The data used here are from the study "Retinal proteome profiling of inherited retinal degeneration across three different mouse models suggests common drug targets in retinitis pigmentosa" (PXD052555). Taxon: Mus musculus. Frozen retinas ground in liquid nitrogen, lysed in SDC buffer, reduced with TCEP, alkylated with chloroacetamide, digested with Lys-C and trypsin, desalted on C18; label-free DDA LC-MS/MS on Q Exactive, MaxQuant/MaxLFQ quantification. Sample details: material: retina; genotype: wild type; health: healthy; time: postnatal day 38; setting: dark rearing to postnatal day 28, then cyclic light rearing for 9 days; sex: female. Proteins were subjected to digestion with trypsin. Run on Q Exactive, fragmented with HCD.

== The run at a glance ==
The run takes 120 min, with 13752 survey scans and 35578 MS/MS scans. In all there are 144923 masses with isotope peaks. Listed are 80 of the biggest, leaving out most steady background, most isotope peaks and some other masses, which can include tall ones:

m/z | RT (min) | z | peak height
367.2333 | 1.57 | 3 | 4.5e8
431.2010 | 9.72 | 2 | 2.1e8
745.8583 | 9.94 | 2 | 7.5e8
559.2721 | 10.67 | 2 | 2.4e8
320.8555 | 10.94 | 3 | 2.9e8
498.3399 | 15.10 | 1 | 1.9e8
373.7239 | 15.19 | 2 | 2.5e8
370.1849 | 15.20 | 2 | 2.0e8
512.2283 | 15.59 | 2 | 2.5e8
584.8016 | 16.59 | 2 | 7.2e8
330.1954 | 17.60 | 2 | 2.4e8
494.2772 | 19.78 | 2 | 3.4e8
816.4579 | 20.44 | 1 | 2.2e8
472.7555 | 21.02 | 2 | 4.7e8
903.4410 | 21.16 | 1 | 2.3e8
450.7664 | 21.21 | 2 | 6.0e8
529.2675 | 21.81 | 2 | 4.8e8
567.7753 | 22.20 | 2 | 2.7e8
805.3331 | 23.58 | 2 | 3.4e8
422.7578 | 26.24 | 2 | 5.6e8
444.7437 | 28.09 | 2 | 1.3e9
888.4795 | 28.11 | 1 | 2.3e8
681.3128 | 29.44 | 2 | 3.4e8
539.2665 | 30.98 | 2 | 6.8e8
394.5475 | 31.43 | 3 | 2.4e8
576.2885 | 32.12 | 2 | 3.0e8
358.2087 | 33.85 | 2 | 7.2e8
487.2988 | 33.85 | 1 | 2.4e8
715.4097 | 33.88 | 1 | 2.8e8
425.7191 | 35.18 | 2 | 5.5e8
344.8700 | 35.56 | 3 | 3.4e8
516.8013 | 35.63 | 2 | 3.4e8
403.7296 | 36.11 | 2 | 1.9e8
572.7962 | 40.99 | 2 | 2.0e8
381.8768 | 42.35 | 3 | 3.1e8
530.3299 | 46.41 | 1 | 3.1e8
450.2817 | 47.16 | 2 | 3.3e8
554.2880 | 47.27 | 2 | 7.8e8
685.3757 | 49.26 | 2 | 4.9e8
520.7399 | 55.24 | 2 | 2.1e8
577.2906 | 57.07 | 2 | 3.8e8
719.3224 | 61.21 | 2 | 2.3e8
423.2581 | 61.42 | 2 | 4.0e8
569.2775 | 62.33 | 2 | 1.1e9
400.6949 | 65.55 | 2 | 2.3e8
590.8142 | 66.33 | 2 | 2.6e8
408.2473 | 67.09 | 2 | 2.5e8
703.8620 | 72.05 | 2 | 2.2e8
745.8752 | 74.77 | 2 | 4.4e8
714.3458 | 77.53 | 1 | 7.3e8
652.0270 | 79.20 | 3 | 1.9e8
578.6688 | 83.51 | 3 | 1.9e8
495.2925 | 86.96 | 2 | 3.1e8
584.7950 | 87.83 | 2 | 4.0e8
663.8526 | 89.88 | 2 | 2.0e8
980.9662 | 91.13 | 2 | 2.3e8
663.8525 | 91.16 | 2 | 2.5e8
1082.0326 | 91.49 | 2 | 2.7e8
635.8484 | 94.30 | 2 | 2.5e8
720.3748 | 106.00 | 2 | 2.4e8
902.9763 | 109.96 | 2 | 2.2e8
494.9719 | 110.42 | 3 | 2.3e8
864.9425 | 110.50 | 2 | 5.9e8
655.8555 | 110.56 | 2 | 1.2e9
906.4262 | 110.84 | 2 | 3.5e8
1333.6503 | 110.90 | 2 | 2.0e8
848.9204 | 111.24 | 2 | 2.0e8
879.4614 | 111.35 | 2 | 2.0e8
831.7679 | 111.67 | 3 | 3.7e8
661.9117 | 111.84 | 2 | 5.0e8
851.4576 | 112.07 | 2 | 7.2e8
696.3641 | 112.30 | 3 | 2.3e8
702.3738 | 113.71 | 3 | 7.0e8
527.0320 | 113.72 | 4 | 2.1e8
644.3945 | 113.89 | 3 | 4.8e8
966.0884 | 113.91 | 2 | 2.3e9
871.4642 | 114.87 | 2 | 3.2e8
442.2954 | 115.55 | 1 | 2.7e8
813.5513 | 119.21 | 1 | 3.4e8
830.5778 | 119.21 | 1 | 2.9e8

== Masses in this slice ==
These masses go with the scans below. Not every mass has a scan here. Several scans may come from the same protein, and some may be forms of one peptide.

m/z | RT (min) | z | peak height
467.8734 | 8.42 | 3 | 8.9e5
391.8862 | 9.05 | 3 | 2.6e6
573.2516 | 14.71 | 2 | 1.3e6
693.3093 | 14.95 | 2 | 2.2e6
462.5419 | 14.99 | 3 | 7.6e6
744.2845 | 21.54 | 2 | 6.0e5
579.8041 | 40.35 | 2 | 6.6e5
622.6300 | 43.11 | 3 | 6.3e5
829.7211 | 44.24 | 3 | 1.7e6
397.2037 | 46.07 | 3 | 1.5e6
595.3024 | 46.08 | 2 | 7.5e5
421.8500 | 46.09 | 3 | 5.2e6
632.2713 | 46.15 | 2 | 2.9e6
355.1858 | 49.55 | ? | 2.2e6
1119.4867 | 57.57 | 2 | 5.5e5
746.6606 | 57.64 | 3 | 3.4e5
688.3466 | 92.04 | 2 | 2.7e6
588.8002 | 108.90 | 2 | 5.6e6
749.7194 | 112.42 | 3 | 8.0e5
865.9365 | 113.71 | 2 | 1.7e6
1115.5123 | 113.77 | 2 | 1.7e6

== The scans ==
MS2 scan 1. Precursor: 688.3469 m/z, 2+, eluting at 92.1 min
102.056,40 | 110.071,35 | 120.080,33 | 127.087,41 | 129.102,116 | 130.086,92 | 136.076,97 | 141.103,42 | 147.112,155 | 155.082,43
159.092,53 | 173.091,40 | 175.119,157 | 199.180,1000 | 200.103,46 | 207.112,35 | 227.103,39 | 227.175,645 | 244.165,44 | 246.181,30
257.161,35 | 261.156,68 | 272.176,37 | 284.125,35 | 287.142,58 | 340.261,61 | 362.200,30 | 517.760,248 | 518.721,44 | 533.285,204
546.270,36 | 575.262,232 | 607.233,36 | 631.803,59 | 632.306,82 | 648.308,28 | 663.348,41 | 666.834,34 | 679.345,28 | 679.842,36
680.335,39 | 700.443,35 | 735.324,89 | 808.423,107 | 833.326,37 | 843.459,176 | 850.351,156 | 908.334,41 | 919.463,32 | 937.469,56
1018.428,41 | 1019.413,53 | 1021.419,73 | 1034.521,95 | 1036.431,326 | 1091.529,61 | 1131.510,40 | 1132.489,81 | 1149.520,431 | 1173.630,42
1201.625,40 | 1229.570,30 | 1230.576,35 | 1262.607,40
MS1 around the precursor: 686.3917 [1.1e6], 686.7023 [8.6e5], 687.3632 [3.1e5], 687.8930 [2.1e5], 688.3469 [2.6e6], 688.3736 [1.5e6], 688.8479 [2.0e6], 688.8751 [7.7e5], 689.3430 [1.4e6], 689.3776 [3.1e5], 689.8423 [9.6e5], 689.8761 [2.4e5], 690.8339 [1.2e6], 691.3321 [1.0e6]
Ion assignments:
- y1, 147.11
- y2, 261.16
- y3, 362.20
- y7, 850.35
- y8, 1036.43
- y8²⁺, 518.72
- y9, 1149.52
- y9²⁺, 575.26
- y10, 1262.61
- y10²⁺, 631.80
- b2, 227.18
- b3, 340.26
- b5, 663.35
- b10, 1229.57
- y1-H2O, 129.10
- y1-NH3, 130.09
- y7-NH3, 833.33
- y8-H2O, 1018.43
- y8-NH3, 1019.41
- y9-H2O, 1131.51
- y9-NH3, 1132.49
- a2, 199.18
- prec-H2O²⁺, 679.35
- prec-NH3²⁺, 679.84
- immonium Y, 136.08
- immonium W, 159.09
- y10²⁺ 13C, 632.31
- b10 13C, 1230.58
ID: LIIWDSYTTNK, carrying a sodium ion in place of a proton (+21.982 Da) at an undetermined site - 90%
Source protein: Guanine nucleotide-binding protein G(I)/G(S)/G(T) subunit beta-1 (Gnb1, P62874) (or a close relative)

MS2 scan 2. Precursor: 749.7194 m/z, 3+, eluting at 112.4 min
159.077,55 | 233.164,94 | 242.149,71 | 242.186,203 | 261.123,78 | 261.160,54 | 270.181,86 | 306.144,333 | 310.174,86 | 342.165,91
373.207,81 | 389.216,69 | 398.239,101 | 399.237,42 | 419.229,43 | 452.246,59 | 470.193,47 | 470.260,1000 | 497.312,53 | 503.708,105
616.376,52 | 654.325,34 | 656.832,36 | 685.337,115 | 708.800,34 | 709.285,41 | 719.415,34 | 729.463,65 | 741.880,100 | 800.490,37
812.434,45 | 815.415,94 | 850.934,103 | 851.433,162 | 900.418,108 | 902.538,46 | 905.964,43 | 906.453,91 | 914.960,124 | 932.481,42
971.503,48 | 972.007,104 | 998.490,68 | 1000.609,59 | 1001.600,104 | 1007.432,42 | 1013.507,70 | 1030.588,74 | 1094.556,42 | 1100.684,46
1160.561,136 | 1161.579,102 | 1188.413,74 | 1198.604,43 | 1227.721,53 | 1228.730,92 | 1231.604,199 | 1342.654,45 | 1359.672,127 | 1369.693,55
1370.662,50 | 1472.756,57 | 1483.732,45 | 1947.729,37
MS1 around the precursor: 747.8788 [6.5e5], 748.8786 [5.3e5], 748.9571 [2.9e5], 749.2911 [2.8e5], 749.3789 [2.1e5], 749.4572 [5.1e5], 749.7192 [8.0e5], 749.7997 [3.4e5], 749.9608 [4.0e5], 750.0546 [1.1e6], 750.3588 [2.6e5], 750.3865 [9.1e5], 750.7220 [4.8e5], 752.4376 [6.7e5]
Ion assignments:
- y3, 373.21
- y4, 470.26
- y9, 998.49
- y11, 1198.60
- y12²⁺, 656.83
- y13²⁺, 685.34
- y14²⁺, 741.88
- y15²⁺, 815.42
- y16²⁺, 850.93
- y17²⁺, 914.96
- y18²⁺, 971.50
- b2, 159.08
- b3, 306.14
- b4, 419.23
- y4-H2O, 452.25
- y10-NH3, 1094.56
- y17-H2O²⁺, 905.96
- y17-NH3²⁺, 906.45
- int FL-CO, 233.16
- int LQ, 242.15
- int FL, 261.16
- int FLQ, 389.22
- y16²⁺ 13C, 851.43
- y18²⁺ 13C, 972.01
ID: SAFLQAFLGNSLGEARDPPEK - 99%
Source protein: Mitochondrial Rho GTPase 2 (Rhot2, Q8JZN7)

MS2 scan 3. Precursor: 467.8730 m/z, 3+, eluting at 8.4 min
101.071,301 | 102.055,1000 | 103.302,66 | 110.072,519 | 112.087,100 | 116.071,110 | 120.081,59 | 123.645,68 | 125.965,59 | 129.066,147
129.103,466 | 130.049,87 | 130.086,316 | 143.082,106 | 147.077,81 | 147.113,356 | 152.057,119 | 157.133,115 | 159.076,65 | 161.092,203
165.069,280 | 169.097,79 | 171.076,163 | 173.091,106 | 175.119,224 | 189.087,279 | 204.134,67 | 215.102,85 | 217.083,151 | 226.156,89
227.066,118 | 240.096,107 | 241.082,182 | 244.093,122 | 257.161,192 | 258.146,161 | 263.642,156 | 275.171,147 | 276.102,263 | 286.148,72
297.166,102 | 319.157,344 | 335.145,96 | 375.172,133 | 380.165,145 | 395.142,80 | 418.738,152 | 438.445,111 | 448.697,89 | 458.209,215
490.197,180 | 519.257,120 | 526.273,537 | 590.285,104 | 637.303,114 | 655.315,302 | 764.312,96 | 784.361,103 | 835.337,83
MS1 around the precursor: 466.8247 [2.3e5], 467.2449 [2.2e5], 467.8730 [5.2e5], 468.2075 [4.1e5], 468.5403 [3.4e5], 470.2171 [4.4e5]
Ion assignments:
- y1, 147.11
- y2, 275.17
- y5, 526.27
- y5²⁺, 263.64
- y6, 655.32
- y7, 784.36
- b2, 276.10
- b3, 375.17
- b4, 490.20
- y1-H2O, 129.10
- y1-NH3, 130.09
- y2-H2O, 257.16
- y2-NH3, 258.15
- y6-H2O, 637.30
- y6-H2O²⁺, 319.16
- int EGG, 244.09
- int GGHQ, 380.17
- immonium Q, 101.07
- immonium E, 102.06
- immonium H, 110.07
ID: M(ox)QVDQEEGGHQK - 99%
Source protein: Heat shock 70 kDa protein 4L (Hspa4l, P48722)

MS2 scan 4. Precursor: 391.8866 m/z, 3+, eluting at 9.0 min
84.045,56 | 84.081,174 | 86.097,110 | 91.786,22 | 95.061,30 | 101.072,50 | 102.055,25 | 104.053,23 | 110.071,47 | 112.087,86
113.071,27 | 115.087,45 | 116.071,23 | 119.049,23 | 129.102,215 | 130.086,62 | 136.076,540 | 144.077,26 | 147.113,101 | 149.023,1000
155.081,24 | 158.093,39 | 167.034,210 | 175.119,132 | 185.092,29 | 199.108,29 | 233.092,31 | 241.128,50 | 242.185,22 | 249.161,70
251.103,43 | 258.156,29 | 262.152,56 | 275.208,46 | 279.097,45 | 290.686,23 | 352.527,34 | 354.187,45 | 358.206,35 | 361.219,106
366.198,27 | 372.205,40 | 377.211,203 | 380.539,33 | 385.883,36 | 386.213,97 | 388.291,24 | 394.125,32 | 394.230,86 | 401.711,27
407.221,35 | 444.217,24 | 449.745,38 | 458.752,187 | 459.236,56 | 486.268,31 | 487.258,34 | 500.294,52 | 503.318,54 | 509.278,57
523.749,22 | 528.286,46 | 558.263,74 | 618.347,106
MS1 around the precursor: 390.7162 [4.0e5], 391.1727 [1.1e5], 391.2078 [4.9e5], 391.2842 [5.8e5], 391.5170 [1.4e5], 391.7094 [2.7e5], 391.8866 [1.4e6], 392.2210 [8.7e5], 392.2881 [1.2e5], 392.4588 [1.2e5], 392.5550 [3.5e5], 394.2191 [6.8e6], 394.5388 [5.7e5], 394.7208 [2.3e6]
Ion assignments:
- y1, 175.12
- y2, 262.15
- y3, 361.22
- y7²⁺, 394.23
- y8²⁺, 458.75
- y9³⁺, 358.21
- b2, 258.16
- b4, 444.22
- b5, 558.26
- b7²⁺, 407.22
- y1-NH3, 158.09
- y4-NH3, 500.29
- y8-H2O²⁺, 449.75
- y9-NH3²⁺, 528.29
- b2-NH3, 241.13
- prec-H2O³⁺, 385.88
- prec-NH3³⁺, 386.21
- immonium E-H2O, 84.05
- immonium E, 102.06
- immonium R-NH3, 112.09
ID: TREGNVRVSR - 99%
Source protein: Guanine nucleotide-binding protein G(I)/G(S)/G(T) subunit beta-1 (Gnb1, P62874) (or a close relative)

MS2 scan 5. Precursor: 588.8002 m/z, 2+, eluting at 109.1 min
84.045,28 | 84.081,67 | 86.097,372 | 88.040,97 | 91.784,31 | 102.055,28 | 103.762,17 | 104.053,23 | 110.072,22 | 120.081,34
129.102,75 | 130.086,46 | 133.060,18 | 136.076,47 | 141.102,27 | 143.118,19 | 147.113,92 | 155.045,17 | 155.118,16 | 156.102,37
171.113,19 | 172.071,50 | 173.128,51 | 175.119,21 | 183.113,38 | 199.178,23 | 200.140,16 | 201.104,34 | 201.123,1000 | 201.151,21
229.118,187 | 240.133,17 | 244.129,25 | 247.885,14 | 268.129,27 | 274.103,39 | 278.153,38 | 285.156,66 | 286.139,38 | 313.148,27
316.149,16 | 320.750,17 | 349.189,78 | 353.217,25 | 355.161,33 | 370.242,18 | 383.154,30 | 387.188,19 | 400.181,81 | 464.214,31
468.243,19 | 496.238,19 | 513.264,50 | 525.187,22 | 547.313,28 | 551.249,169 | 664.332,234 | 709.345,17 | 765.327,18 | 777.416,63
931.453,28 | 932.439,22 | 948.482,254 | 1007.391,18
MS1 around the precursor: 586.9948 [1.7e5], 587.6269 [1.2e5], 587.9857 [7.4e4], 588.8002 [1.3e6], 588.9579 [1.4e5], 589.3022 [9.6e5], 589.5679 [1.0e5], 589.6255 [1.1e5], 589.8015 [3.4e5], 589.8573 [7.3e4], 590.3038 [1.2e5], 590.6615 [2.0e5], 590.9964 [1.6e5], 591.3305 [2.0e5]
Ion assignments:
- y1, 147.11
- y2, 278.15
- y3, 349.19
- y4, 464.21
- y5, 551.25
- y6, 664.33
- y7, 777.42
- y9, 948.48
- b2, 229.12
- b3, 286.14
- b4, 400.18
- b5, 513.26
- y1-H2O, 129.10
- y1-NH3, 130.09
- y9-NH3, 931.45
- b3-H2O, 268.13
- b4-NH3, 383.15
- b5-NH3, 496.24
- a1, 88.04
- a2, 201.12
- int IG-CO, 143.12
- int IG, 171.11
- int GN, 172.07
- int SDA, 274.10
- int IGN, 285.16
- int ISD, 316.15
- int ISDA, 387.19
- immonium K-NH3, 84.08
- immonium L/I, 86.10
- immonium M, 104.05
ID: DIGNIISDAMK - 99%
Source protein: 60 kDa heat shock protein, mitochondrial (Hspd1, P63038)

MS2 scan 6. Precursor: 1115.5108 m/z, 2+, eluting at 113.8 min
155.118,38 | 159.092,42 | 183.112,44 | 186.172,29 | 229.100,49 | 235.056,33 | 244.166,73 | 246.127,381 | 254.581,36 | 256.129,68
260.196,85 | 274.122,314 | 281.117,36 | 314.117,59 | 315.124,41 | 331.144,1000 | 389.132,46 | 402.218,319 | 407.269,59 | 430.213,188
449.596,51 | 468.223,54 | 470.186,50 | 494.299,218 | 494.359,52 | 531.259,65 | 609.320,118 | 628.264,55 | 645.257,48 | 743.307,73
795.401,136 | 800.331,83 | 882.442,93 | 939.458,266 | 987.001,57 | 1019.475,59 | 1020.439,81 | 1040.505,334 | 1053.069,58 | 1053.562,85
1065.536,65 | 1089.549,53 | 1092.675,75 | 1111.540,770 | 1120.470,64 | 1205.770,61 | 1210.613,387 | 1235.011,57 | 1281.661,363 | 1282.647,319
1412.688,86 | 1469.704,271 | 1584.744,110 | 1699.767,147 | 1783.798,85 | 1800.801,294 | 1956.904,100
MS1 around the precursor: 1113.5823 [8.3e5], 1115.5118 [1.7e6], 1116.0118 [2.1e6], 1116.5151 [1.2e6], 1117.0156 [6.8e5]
Ion assignments:
- y2, 260.20
- y3, 407.27
- y4, 494.30
- y5, 609.32
- y6, 795.40
- y7, 882.44
- y8, 939.46
- y9, 1040.51
- y10, 1111.54
- y11, 1210.61
- y12, 1281.66
- y13, 1412.69
- y14, 1469.70
- y15, 1584.74
- y16, 1699.77
- y17, 1800.80
- y19, 1956.90
- b2, 274.12
- b3, 331.14
- b4, 430.21
- b5, 531.26
- y17-NH3, 1783.80
- b7-H2O, 743.31
- b8-H2O, 800.33
- a2, 246.13
- a4, 402.22
- int TDDG, 389.13
- immonium W, 159.09
ID: C(cam)LGVTDDGMAVATGSWDSFLK - 99%
Source protein: Guanine nucleotide-binding protein G(I)/G(S)/G(T) subunit beta-1 (Gnb1, P62874) (or a close relative)

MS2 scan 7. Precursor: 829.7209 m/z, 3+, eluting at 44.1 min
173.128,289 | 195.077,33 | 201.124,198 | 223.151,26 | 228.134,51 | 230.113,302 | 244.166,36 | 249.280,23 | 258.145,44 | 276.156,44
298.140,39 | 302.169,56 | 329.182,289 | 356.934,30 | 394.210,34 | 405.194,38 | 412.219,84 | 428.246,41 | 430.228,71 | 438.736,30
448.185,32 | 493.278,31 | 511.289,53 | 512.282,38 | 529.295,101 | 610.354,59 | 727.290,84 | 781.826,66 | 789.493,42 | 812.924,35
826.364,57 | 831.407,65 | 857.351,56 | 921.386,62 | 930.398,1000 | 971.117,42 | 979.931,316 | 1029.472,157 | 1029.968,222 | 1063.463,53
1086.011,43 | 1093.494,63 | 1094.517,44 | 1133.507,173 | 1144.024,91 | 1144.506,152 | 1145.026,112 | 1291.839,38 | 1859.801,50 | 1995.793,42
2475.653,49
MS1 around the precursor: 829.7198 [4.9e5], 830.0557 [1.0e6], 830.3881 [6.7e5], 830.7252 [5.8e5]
Ion assignments:
- y2, 276.16
- y3, 405.19
- y9, 1133.51
- y13²⁺, 781.83
- y16, 1859.80
- y16²⁺, 930.40
- y17²⁺, 979.93
- y18²⁺, 1029.47
- y19²⁺, 1093.49
- y20²⁺, 1144.02
- b2, 201.12
- b3, 302.17
- b4, 430.23
- b5, 529.30
- y2-H2O, 258.15
- y16-H2O²⁺, 921.39
- b4-H2O, 412.22
- b5-H2O, 511.29
- b6-H2O, 610.35
- a2, 173.13
- int QV, 228.13
- int TQ, 230.11
- int PAE, 298.14
- int VTQ, 329.18
- y18²⁺ 13C, 1029.97
ID: TVTQVVPAEGQEN(deam)GQREEEEEK - 90%
Source protein: Apoptotic chromatin condensation inducer in the nucleus (Acin1, Q9JIX8)

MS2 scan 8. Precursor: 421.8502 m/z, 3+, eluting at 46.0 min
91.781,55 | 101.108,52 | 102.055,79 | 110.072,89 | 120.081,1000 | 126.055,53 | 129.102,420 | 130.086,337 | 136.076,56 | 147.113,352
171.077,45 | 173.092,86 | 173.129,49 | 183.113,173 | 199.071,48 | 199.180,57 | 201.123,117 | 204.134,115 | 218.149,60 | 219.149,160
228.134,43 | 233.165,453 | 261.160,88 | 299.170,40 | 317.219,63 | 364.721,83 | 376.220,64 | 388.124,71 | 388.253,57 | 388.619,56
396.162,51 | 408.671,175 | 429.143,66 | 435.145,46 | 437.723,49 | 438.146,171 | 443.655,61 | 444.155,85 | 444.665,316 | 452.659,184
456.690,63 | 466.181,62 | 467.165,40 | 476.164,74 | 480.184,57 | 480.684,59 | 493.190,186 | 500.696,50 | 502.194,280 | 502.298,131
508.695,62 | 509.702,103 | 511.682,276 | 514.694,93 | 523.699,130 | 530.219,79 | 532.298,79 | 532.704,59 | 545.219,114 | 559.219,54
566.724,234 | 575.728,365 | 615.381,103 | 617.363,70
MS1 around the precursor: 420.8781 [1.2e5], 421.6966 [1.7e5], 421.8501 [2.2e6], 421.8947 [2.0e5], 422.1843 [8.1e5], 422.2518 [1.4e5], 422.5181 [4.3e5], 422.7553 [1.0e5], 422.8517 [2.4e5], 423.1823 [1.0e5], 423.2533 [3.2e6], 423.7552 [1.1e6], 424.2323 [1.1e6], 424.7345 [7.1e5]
Ion assignments:
- y1, 147.11
- y2, 218.15
- y4, 376.22
- y9²⁺, 452.66
- y10²⁺, 502.19
- y11²⁺, 575.73
- b2, 261.16
- y1-H2O, 129.10
- y1-NH3, 130.09
- y2-NH3, 201.12
- y9-H2O²⁺, 443.66
- y10-H2O²⁺, 493.19
- y11-H2O²⁺, 566.72
- a2, 233.17
- immonium K, 101.11
- immonium F, 120.08
ID: LFVSGAC(cam)DASAK plus a calcium ion in place of two protons (+37.947 Da), site not determined - 90%
Source protein: Guanine nucleotide-binding protein G(I)/G(S)/G(T) subunit beta-1 (Gnb1, P62874)

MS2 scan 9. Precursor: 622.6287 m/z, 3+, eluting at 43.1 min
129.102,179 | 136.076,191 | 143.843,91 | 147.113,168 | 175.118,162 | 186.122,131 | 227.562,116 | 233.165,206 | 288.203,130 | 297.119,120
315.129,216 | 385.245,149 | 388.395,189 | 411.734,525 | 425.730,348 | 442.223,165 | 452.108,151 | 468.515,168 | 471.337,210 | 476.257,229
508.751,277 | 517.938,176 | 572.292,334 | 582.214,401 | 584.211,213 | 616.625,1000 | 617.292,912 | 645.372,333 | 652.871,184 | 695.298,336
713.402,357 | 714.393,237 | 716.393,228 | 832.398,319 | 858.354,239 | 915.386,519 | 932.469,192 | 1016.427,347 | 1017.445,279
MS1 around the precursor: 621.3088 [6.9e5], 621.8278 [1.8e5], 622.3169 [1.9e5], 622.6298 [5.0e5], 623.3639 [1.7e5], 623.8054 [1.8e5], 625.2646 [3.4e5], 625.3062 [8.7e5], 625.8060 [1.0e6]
Ion assignments:
- y1, 175.12
- y4, 582.21
- y5, 695.30
- y6, 858.35
- y7, 915.39
- y8, 1016.43
- b7, 713.40
- b8²⁺, 425.73
- b9²⁺, 476.26
- prec-H2O³⁺, 616.63
- immonium Y, 136.08
ID: VSRELAGHTGYLSC(cam)C(cam)R - 90%
Source protein: Guanine nucleotide-binding protein G(I)/G(S)/G(T) subunit beta-1 (Gnb1, P62874)

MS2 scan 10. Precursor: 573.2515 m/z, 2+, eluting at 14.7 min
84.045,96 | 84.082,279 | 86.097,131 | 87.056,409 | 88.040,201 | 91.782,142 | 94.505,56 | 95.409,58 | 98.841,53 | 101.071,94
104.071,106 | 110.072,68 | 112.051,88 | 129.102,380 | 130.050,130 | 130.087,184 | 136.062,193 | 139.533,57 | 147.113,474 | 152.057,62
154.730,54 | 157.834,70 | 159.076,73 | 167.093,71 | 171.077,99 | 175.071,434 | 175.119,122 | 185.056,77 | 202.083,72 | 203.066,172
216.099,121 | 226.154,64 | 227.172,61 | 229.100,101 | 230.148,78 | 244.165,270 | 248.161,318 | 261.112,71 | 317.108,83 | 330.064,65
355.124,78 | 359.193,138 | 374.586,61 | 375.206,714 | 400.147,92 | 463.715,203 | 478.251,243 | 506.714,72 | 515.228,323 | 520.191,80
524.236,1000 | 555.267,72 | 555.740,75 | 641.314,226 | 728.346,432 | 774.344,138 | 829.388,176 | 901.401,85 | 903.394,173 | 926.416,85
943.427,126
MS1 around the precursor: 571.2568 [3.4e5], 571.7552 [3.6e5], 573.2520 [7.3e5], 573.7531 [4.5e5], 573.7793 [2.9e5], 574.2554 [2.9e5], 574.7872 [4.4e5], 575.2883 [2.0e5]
Ion assignments:
- y1, 147.11
- y2, 248.16
- y4, 478.25
- y5, 641.31
- y6, 728.35
- y7, 829.39
- b2, 203.07
- b3, 317.11
- y1-H2O, 129.10
- y1-NH3, 130.09
- y2-H2O, 230.15
- y3-H2O, 359.19
- y8-NH3, 926.42
- b2-H2O, 185.06
- b4-H2O, 400.15
- a1, 88.04
- a2, 175.07
- immonium E-H2O, 84.05
- immonium K-NH3, 84.08
- immonium N, 87.06
ID: DSNTSYTETK - 99%
Source protein: Apoptotic chromatin condensation inducer in the nucleus (Acin1, Q9JIX8)

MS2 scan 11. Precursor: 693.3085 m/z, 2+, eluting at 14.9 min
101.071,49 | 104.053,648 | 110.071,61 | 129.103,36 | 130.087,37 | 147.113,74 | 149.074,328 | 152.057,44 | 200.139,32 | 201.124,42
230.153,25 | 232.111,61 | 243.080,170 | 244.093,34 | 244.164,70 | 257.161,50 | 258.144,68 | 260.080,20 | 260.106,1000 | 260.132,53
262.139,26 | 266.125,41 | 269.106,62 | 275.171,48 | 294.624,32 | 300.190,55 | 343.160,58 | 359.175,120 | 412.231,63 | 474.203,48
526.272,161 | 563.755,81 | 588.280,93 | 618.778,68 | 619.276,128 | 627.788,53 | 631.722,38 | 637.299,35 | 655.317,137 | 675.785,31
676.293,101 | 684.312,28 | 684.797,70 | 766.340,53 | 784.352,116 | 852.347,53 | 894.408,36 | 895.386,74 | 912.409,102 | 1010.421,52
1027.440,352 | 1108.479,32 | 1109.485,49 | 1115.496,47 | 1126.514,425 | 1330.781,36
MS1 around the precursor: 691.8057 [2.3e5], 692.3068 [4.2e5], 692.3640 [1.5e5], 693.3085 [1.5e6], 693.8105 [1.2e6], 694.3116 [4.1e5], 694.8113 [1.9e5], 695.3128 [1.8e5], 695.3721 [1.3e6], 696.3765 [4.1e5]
Relative to scan 3, this peptide measures about 15.99 Da lighter. Recurring here: that scan's y1, y2, y5, y6 and y7. Moved by the same mass: scan 3's b2 to 260.11, b3 to 359.18, b4 to 474.20.
Ion assignments:
- y1, 147.11
- y2, 275.17
- y3, 412.23
- y5, 526.27
- y6, 655.32
- y7, 784.35
- y8, 912.41
- y9, 1027.44
- y10, 1126.51
- y10²⁺, 563.76
- y11²⁺, 627.79
- b2, 260.11
- b3, 359.18
- b4, 474.20
- y1-H2O, 129.10
- y1-NH3, 130.09
- y2-H2O, 257.16
- y2-NH3, 258.14
- y6-H2O, 637.30
- y7-H2O, 766.34
- y8-H2O, 894.41
- y8-NH3, 895.39
- y9-NH3, 1010.42
- y10-NH3, 1109.49
- y11-H2O²⁺, 618.78
- y11-NH3²⁺, 619.28
- b2-NH3, 243.08
- a2, 232.11
- prec-H2O²⁺, 684.31
- prec-NH3²⁺, 684.80
- int DQ, 244.09
- int HQ, 266.13
- int QVD, 343.16
- immonium Q, 101.07
- immonium M, 104.05
- immonium H, 110.07
ID: MQVDQEEGGHQK - 99%
Source protein: Heat shock 70 kDa protein 4L (Hspa4l, P48722)

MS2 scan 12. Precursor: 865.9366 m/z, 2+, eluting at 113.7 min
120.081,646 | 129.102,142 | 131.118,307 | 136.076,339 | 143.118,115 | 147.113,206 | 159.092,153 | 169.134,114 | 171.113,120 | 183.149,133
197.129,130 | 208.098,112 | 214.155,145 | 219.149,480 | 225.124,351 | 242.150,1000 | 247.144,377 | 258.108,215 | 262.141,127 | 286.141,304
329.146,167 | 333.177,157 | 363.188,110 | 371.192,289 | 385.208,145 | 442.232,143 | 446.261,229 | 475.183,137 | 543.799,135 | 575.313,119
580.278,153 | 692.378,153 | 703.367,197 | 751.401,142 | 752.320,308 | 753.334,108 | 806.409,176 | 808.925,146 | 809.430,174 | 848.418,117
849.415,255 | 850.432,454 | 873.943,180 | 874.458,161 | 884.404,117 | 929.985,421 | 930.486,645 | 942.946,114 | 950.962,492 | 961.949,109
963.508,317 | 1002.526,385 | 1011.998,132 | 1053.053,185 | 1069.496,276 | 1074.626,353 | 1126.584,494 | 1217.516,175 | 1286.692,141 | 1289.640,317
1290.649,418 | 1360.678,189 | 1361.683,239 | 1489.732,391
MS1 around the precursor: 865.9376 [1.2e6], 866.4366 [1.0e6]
Ion assignments:
- y1, 147.11
- y2, 262.14
- y3, 333.18
- y4, 446.26
- y5, 575.31
- y6, 703.37
- y7, 850.43
- y8, 963.51
- y9, 1126.58
- y10, 1289.64
- y11, 1360.68
- y12, 1489.73
- b2, 242.15
- b3, 371.19
- b4, 442.23
- y1-H2O, 129.10
- b2-NH3, 225.12
- a2, 214.16
- int QEA, 329.15
- immonium F, 120.08
- immonium Y, 136.08
- y10 13C, 1290.65
- y11 13C, 1361.68
ID: LQEAYYIFQELADK - 99%
Source protein: Coatomer subunit epsilon (Cope, O89079)

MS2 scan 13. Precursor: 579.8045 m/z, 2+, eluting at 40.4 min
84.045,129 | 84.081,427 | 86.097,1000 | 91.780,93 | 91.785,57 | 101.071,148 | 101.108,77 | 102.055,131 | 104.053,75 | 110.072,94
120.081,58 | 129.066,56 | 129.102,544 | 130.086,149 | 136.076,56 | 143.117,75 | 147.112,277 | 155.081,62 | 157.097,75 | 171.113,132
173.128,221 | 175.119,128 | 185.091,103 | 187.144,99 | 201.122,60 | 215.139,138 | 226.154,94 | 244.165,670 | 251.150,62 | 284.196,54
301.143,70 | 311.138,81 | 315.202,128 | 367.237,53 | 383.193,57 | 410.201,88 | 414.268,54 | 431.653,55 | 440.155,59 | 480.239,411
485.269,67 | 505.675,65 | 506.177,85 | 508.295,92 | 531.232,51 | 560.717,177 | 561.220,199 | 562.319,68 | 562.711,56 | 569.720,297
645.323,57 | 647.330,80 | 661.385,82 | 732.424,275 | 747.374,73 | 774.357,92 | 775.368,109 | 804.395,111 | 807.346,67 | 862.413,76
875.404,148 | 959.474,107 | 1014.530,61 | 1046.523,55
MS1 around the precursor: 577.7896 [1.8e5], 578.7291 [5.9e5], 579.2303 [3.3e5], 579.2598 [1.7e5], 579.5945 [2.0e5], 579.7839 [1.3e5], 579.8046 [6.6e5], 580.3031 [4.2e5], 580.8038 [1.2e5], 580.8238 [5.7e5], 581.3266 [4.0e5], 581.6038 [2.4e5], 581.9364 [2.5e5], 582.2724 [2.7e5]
Ion assignments:
- y1, 147.11
- y2, 244.17
- y6, 645.32
- y7, 774.36
- y8, 875.40
- b2, 171.11
- b3, 284.20
- y1-H2O, 129.10
- y1-NH3, 130.09
- y2-H2O, 226.15
- b4-H2O, 367.24
- a2, 143.12
- immonium E-H2O, 84.05
- immonium K-NH3, 84.08
- immonium L/I, 86.10
- immonium Q, 101.07
- immonium K, 101.11
- immonium E, 102.06
ID: LGLTEQASDPK - 99%
Source protein: Telomeric repeat-binding factor 2-interacting protein 1 (Terf2ip, Q91VL8)

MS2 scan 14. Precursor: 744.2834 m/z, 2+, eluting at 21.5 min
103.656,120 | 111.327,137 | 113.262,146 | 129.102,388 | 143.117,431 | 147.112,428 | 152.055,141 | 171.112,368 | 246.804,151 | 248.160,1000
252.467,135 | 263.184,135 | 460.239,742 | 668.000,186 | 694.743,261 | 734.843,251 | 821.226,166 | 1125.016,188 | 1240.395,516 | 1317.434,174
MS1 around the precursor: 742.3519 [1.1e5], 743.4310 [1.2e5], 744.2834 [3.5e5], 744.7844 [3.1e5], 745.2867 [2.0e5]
Ion assignments:
- y1, 147.11
- y2, 248.16
- y11, 1317.43
- y12²⁺, 694.74
- b2, 171.11
- b11, 1240.40
- y1-H2O, 129.10
- a2, 143.12
ID: VAEDDEDDDVDTK and a sodium ion in place of a proton (+21.982 Da), position not fixed by the fragments - 40%; alternatively anything else - 60%
Source protein: Prothymosin alpha (Ptma, P26350), if the peptide is right

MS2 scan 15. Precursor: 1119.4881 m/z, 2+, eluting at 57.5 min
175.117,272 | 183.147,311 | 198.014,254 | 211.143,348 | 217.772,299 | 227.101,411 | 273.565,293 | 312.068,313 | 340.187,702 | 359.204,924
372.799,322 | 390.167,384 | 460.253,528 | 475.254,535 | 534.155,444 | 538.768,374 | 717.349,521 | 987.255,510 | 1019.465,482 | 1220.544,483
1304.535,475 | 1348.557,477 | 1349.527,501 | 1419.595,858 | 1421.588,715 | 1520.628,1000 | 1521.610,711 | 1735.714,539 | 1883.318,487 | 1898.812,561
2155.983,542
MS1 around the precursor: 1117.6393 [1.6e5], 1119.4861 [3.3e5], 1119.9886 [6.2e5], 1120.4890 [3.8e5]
Ion assignments:
- y1, 175.12
- y3, 359.20
- y4, 460.25
- y6, 717.35
- y11, 1348.56
- y12, 1419.60
- y13, 1520.63
- y15, 1735.71
- y16, 1898.81
- b2, 211.14
- b3, 340.19
- b9, 1019.47
- b13, 1521.61
- a2, 183.15
- int PE, 227.10
- int PEY, 390.17
ID: LPEYSQTAEEEEDQETPSR - 99%
Source protein: Apoptotic chromatin condensation inducer in the nucleus (Acin1, Q9JIX8)

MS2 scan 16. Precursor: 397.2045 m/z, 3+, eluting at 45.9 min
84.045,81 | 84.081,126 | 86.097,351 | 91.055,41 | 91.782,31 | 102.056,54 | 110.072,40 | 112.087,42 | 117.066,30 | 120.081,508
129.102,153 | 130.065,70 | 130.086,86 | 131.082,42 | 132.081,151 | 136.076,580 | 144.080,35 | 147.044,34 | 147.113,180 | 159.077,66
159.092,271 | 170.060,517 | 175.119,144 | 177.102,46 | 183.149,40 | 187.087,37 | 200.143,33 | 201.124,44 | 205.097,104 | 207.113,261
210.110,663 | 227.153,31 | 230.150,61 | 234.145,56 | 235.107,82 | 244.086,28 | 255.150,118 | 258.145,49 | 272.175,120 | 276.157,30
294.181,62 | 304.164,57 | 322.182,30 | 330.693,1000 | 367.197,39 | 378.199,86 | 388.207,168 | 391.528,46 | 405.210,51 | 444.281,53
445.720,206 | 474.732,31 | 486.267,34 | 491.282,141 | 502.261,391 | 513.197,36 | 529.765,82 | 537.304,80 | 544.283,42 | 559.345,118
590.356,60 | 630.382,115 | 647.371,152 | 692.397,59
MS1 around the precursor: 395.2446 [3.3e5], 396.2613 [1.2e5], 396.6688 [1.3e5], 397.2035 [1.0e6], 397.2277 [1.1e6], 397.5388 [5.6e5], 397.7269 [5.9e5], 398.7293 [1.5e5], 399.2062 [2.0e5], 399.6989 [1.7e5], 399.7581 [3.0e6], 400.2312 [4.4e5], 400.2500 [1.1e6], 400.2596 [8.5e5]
Ion assignments:
- y1, 175.12
- y2, 304.16
- y3, 405.21
- y5²⁺, 330.69
- y6²⁺, 388.21
- y7²⁺, 445.72
- y8²⁺, 502.26
- y4-NH3, 544.28
- y5-NH3²⁺, 322.18
- a2, 272.18
- prec-NH3³⁺, 391.53
- int VRTE, 486.27
- immonium E-H2O, 84.05
- immonium L/I, 86.10
- immonium E, 102.06
- immonium R-NH3, 112.09
- immonium W, 159.09
ID: WIDDVRTER - 99%
Source protein: Ras-related protein Rab-6A (Rab6a, P35279) (or a close relative)

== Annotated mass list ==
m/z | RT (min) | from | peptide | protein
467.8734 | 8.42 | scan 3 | M(ox)QVDQEEGGHQK | Hspa4l
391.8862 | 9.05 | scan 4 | TREGNVRVSR | Gnb1 (or a close relative)
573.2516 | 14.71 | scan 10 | DSNTSYTETK | Acin1
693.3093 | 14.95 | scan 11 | MQVDQEEGGHQK | Hspa4l
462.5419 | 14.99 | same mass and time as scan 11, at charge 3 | MQVDQEEGGHQK | Hspa4l
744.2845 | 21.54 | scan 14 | VAEDDEDDDVDTK and a sodium ion in place of a proton (+21.982 Da), position not fixed by the fragments (only a guess) | Ptma, if the peptide is right
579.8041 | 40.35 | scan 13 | LGLTEQASDPK | Terf2ip
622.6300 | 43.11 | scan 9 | VSRELAGHTGYLSC(cam)C(cam)R | Gnb1
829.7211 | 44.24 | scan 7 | TVTQVVPAEGQEN(deam)GQREEEEEK | Acin1
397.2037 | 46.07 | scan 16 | WIDDVRTER | Rab6a (or a close relative)
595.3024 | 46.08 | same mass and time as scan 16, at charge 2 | WIDDVRTER | Rab6a (or a close relative)
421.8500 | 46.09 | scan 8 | LFVSGAC(cam)DASAK and a calcium ion in place of two protons (+37.947 Da), position not fixed by the fragments | Gnb1
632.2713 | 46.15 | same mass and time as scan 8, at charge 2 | LFVSGAC(cam)DASAK with a calcium ion in place of two protons (+37.947 Da); the site is not settled | Gnb1
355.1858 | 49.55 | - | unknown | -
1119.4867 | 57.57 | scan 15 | LPEYSQTAEEEEDQETPSR | Acin1
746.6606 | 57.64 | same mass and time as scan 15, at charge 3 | LPEYSQTAEEEEDQETPSR | Acin1
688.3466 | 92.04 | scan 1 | LIIWDSYTTNK + a sodium ion in place of a proton (+21.982 Da) (site open) | Gnb1 (or a close relative)
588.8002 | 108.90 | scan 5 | DIGNIISDAMK | Hspd1
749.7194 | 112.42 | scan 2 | SAFLQAFLGNSLGEARDPPEK | Rhot2
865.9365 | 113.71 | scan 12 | LQEAYYIFQELADK | Cope
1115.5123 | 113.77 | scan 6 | C(cam)LGVTDDGMAVATGSWDSFLK | Gnb1 (or a close relative)

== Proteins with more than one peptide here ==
- Scans 1, 4, 6, 8 and 9: 5 peptides of Guanine nucleotide-binding protein G(I)/G(S)/G(T) subunit beta-1 (Gnb1, P62874). These scans cover residues 79-89, 128-150, 198-209 and 317-337 of its 340 residues. 3 of the peptides could also come from a close relative.
- Scans 7, 10 and 15: 3 peptides of Apoptotic chromatin condensation inducer in the nucleus (Acin1, Q9JIX8). These scans cover residues 238-256, 663-672 and 920-941 of its 1338 residues.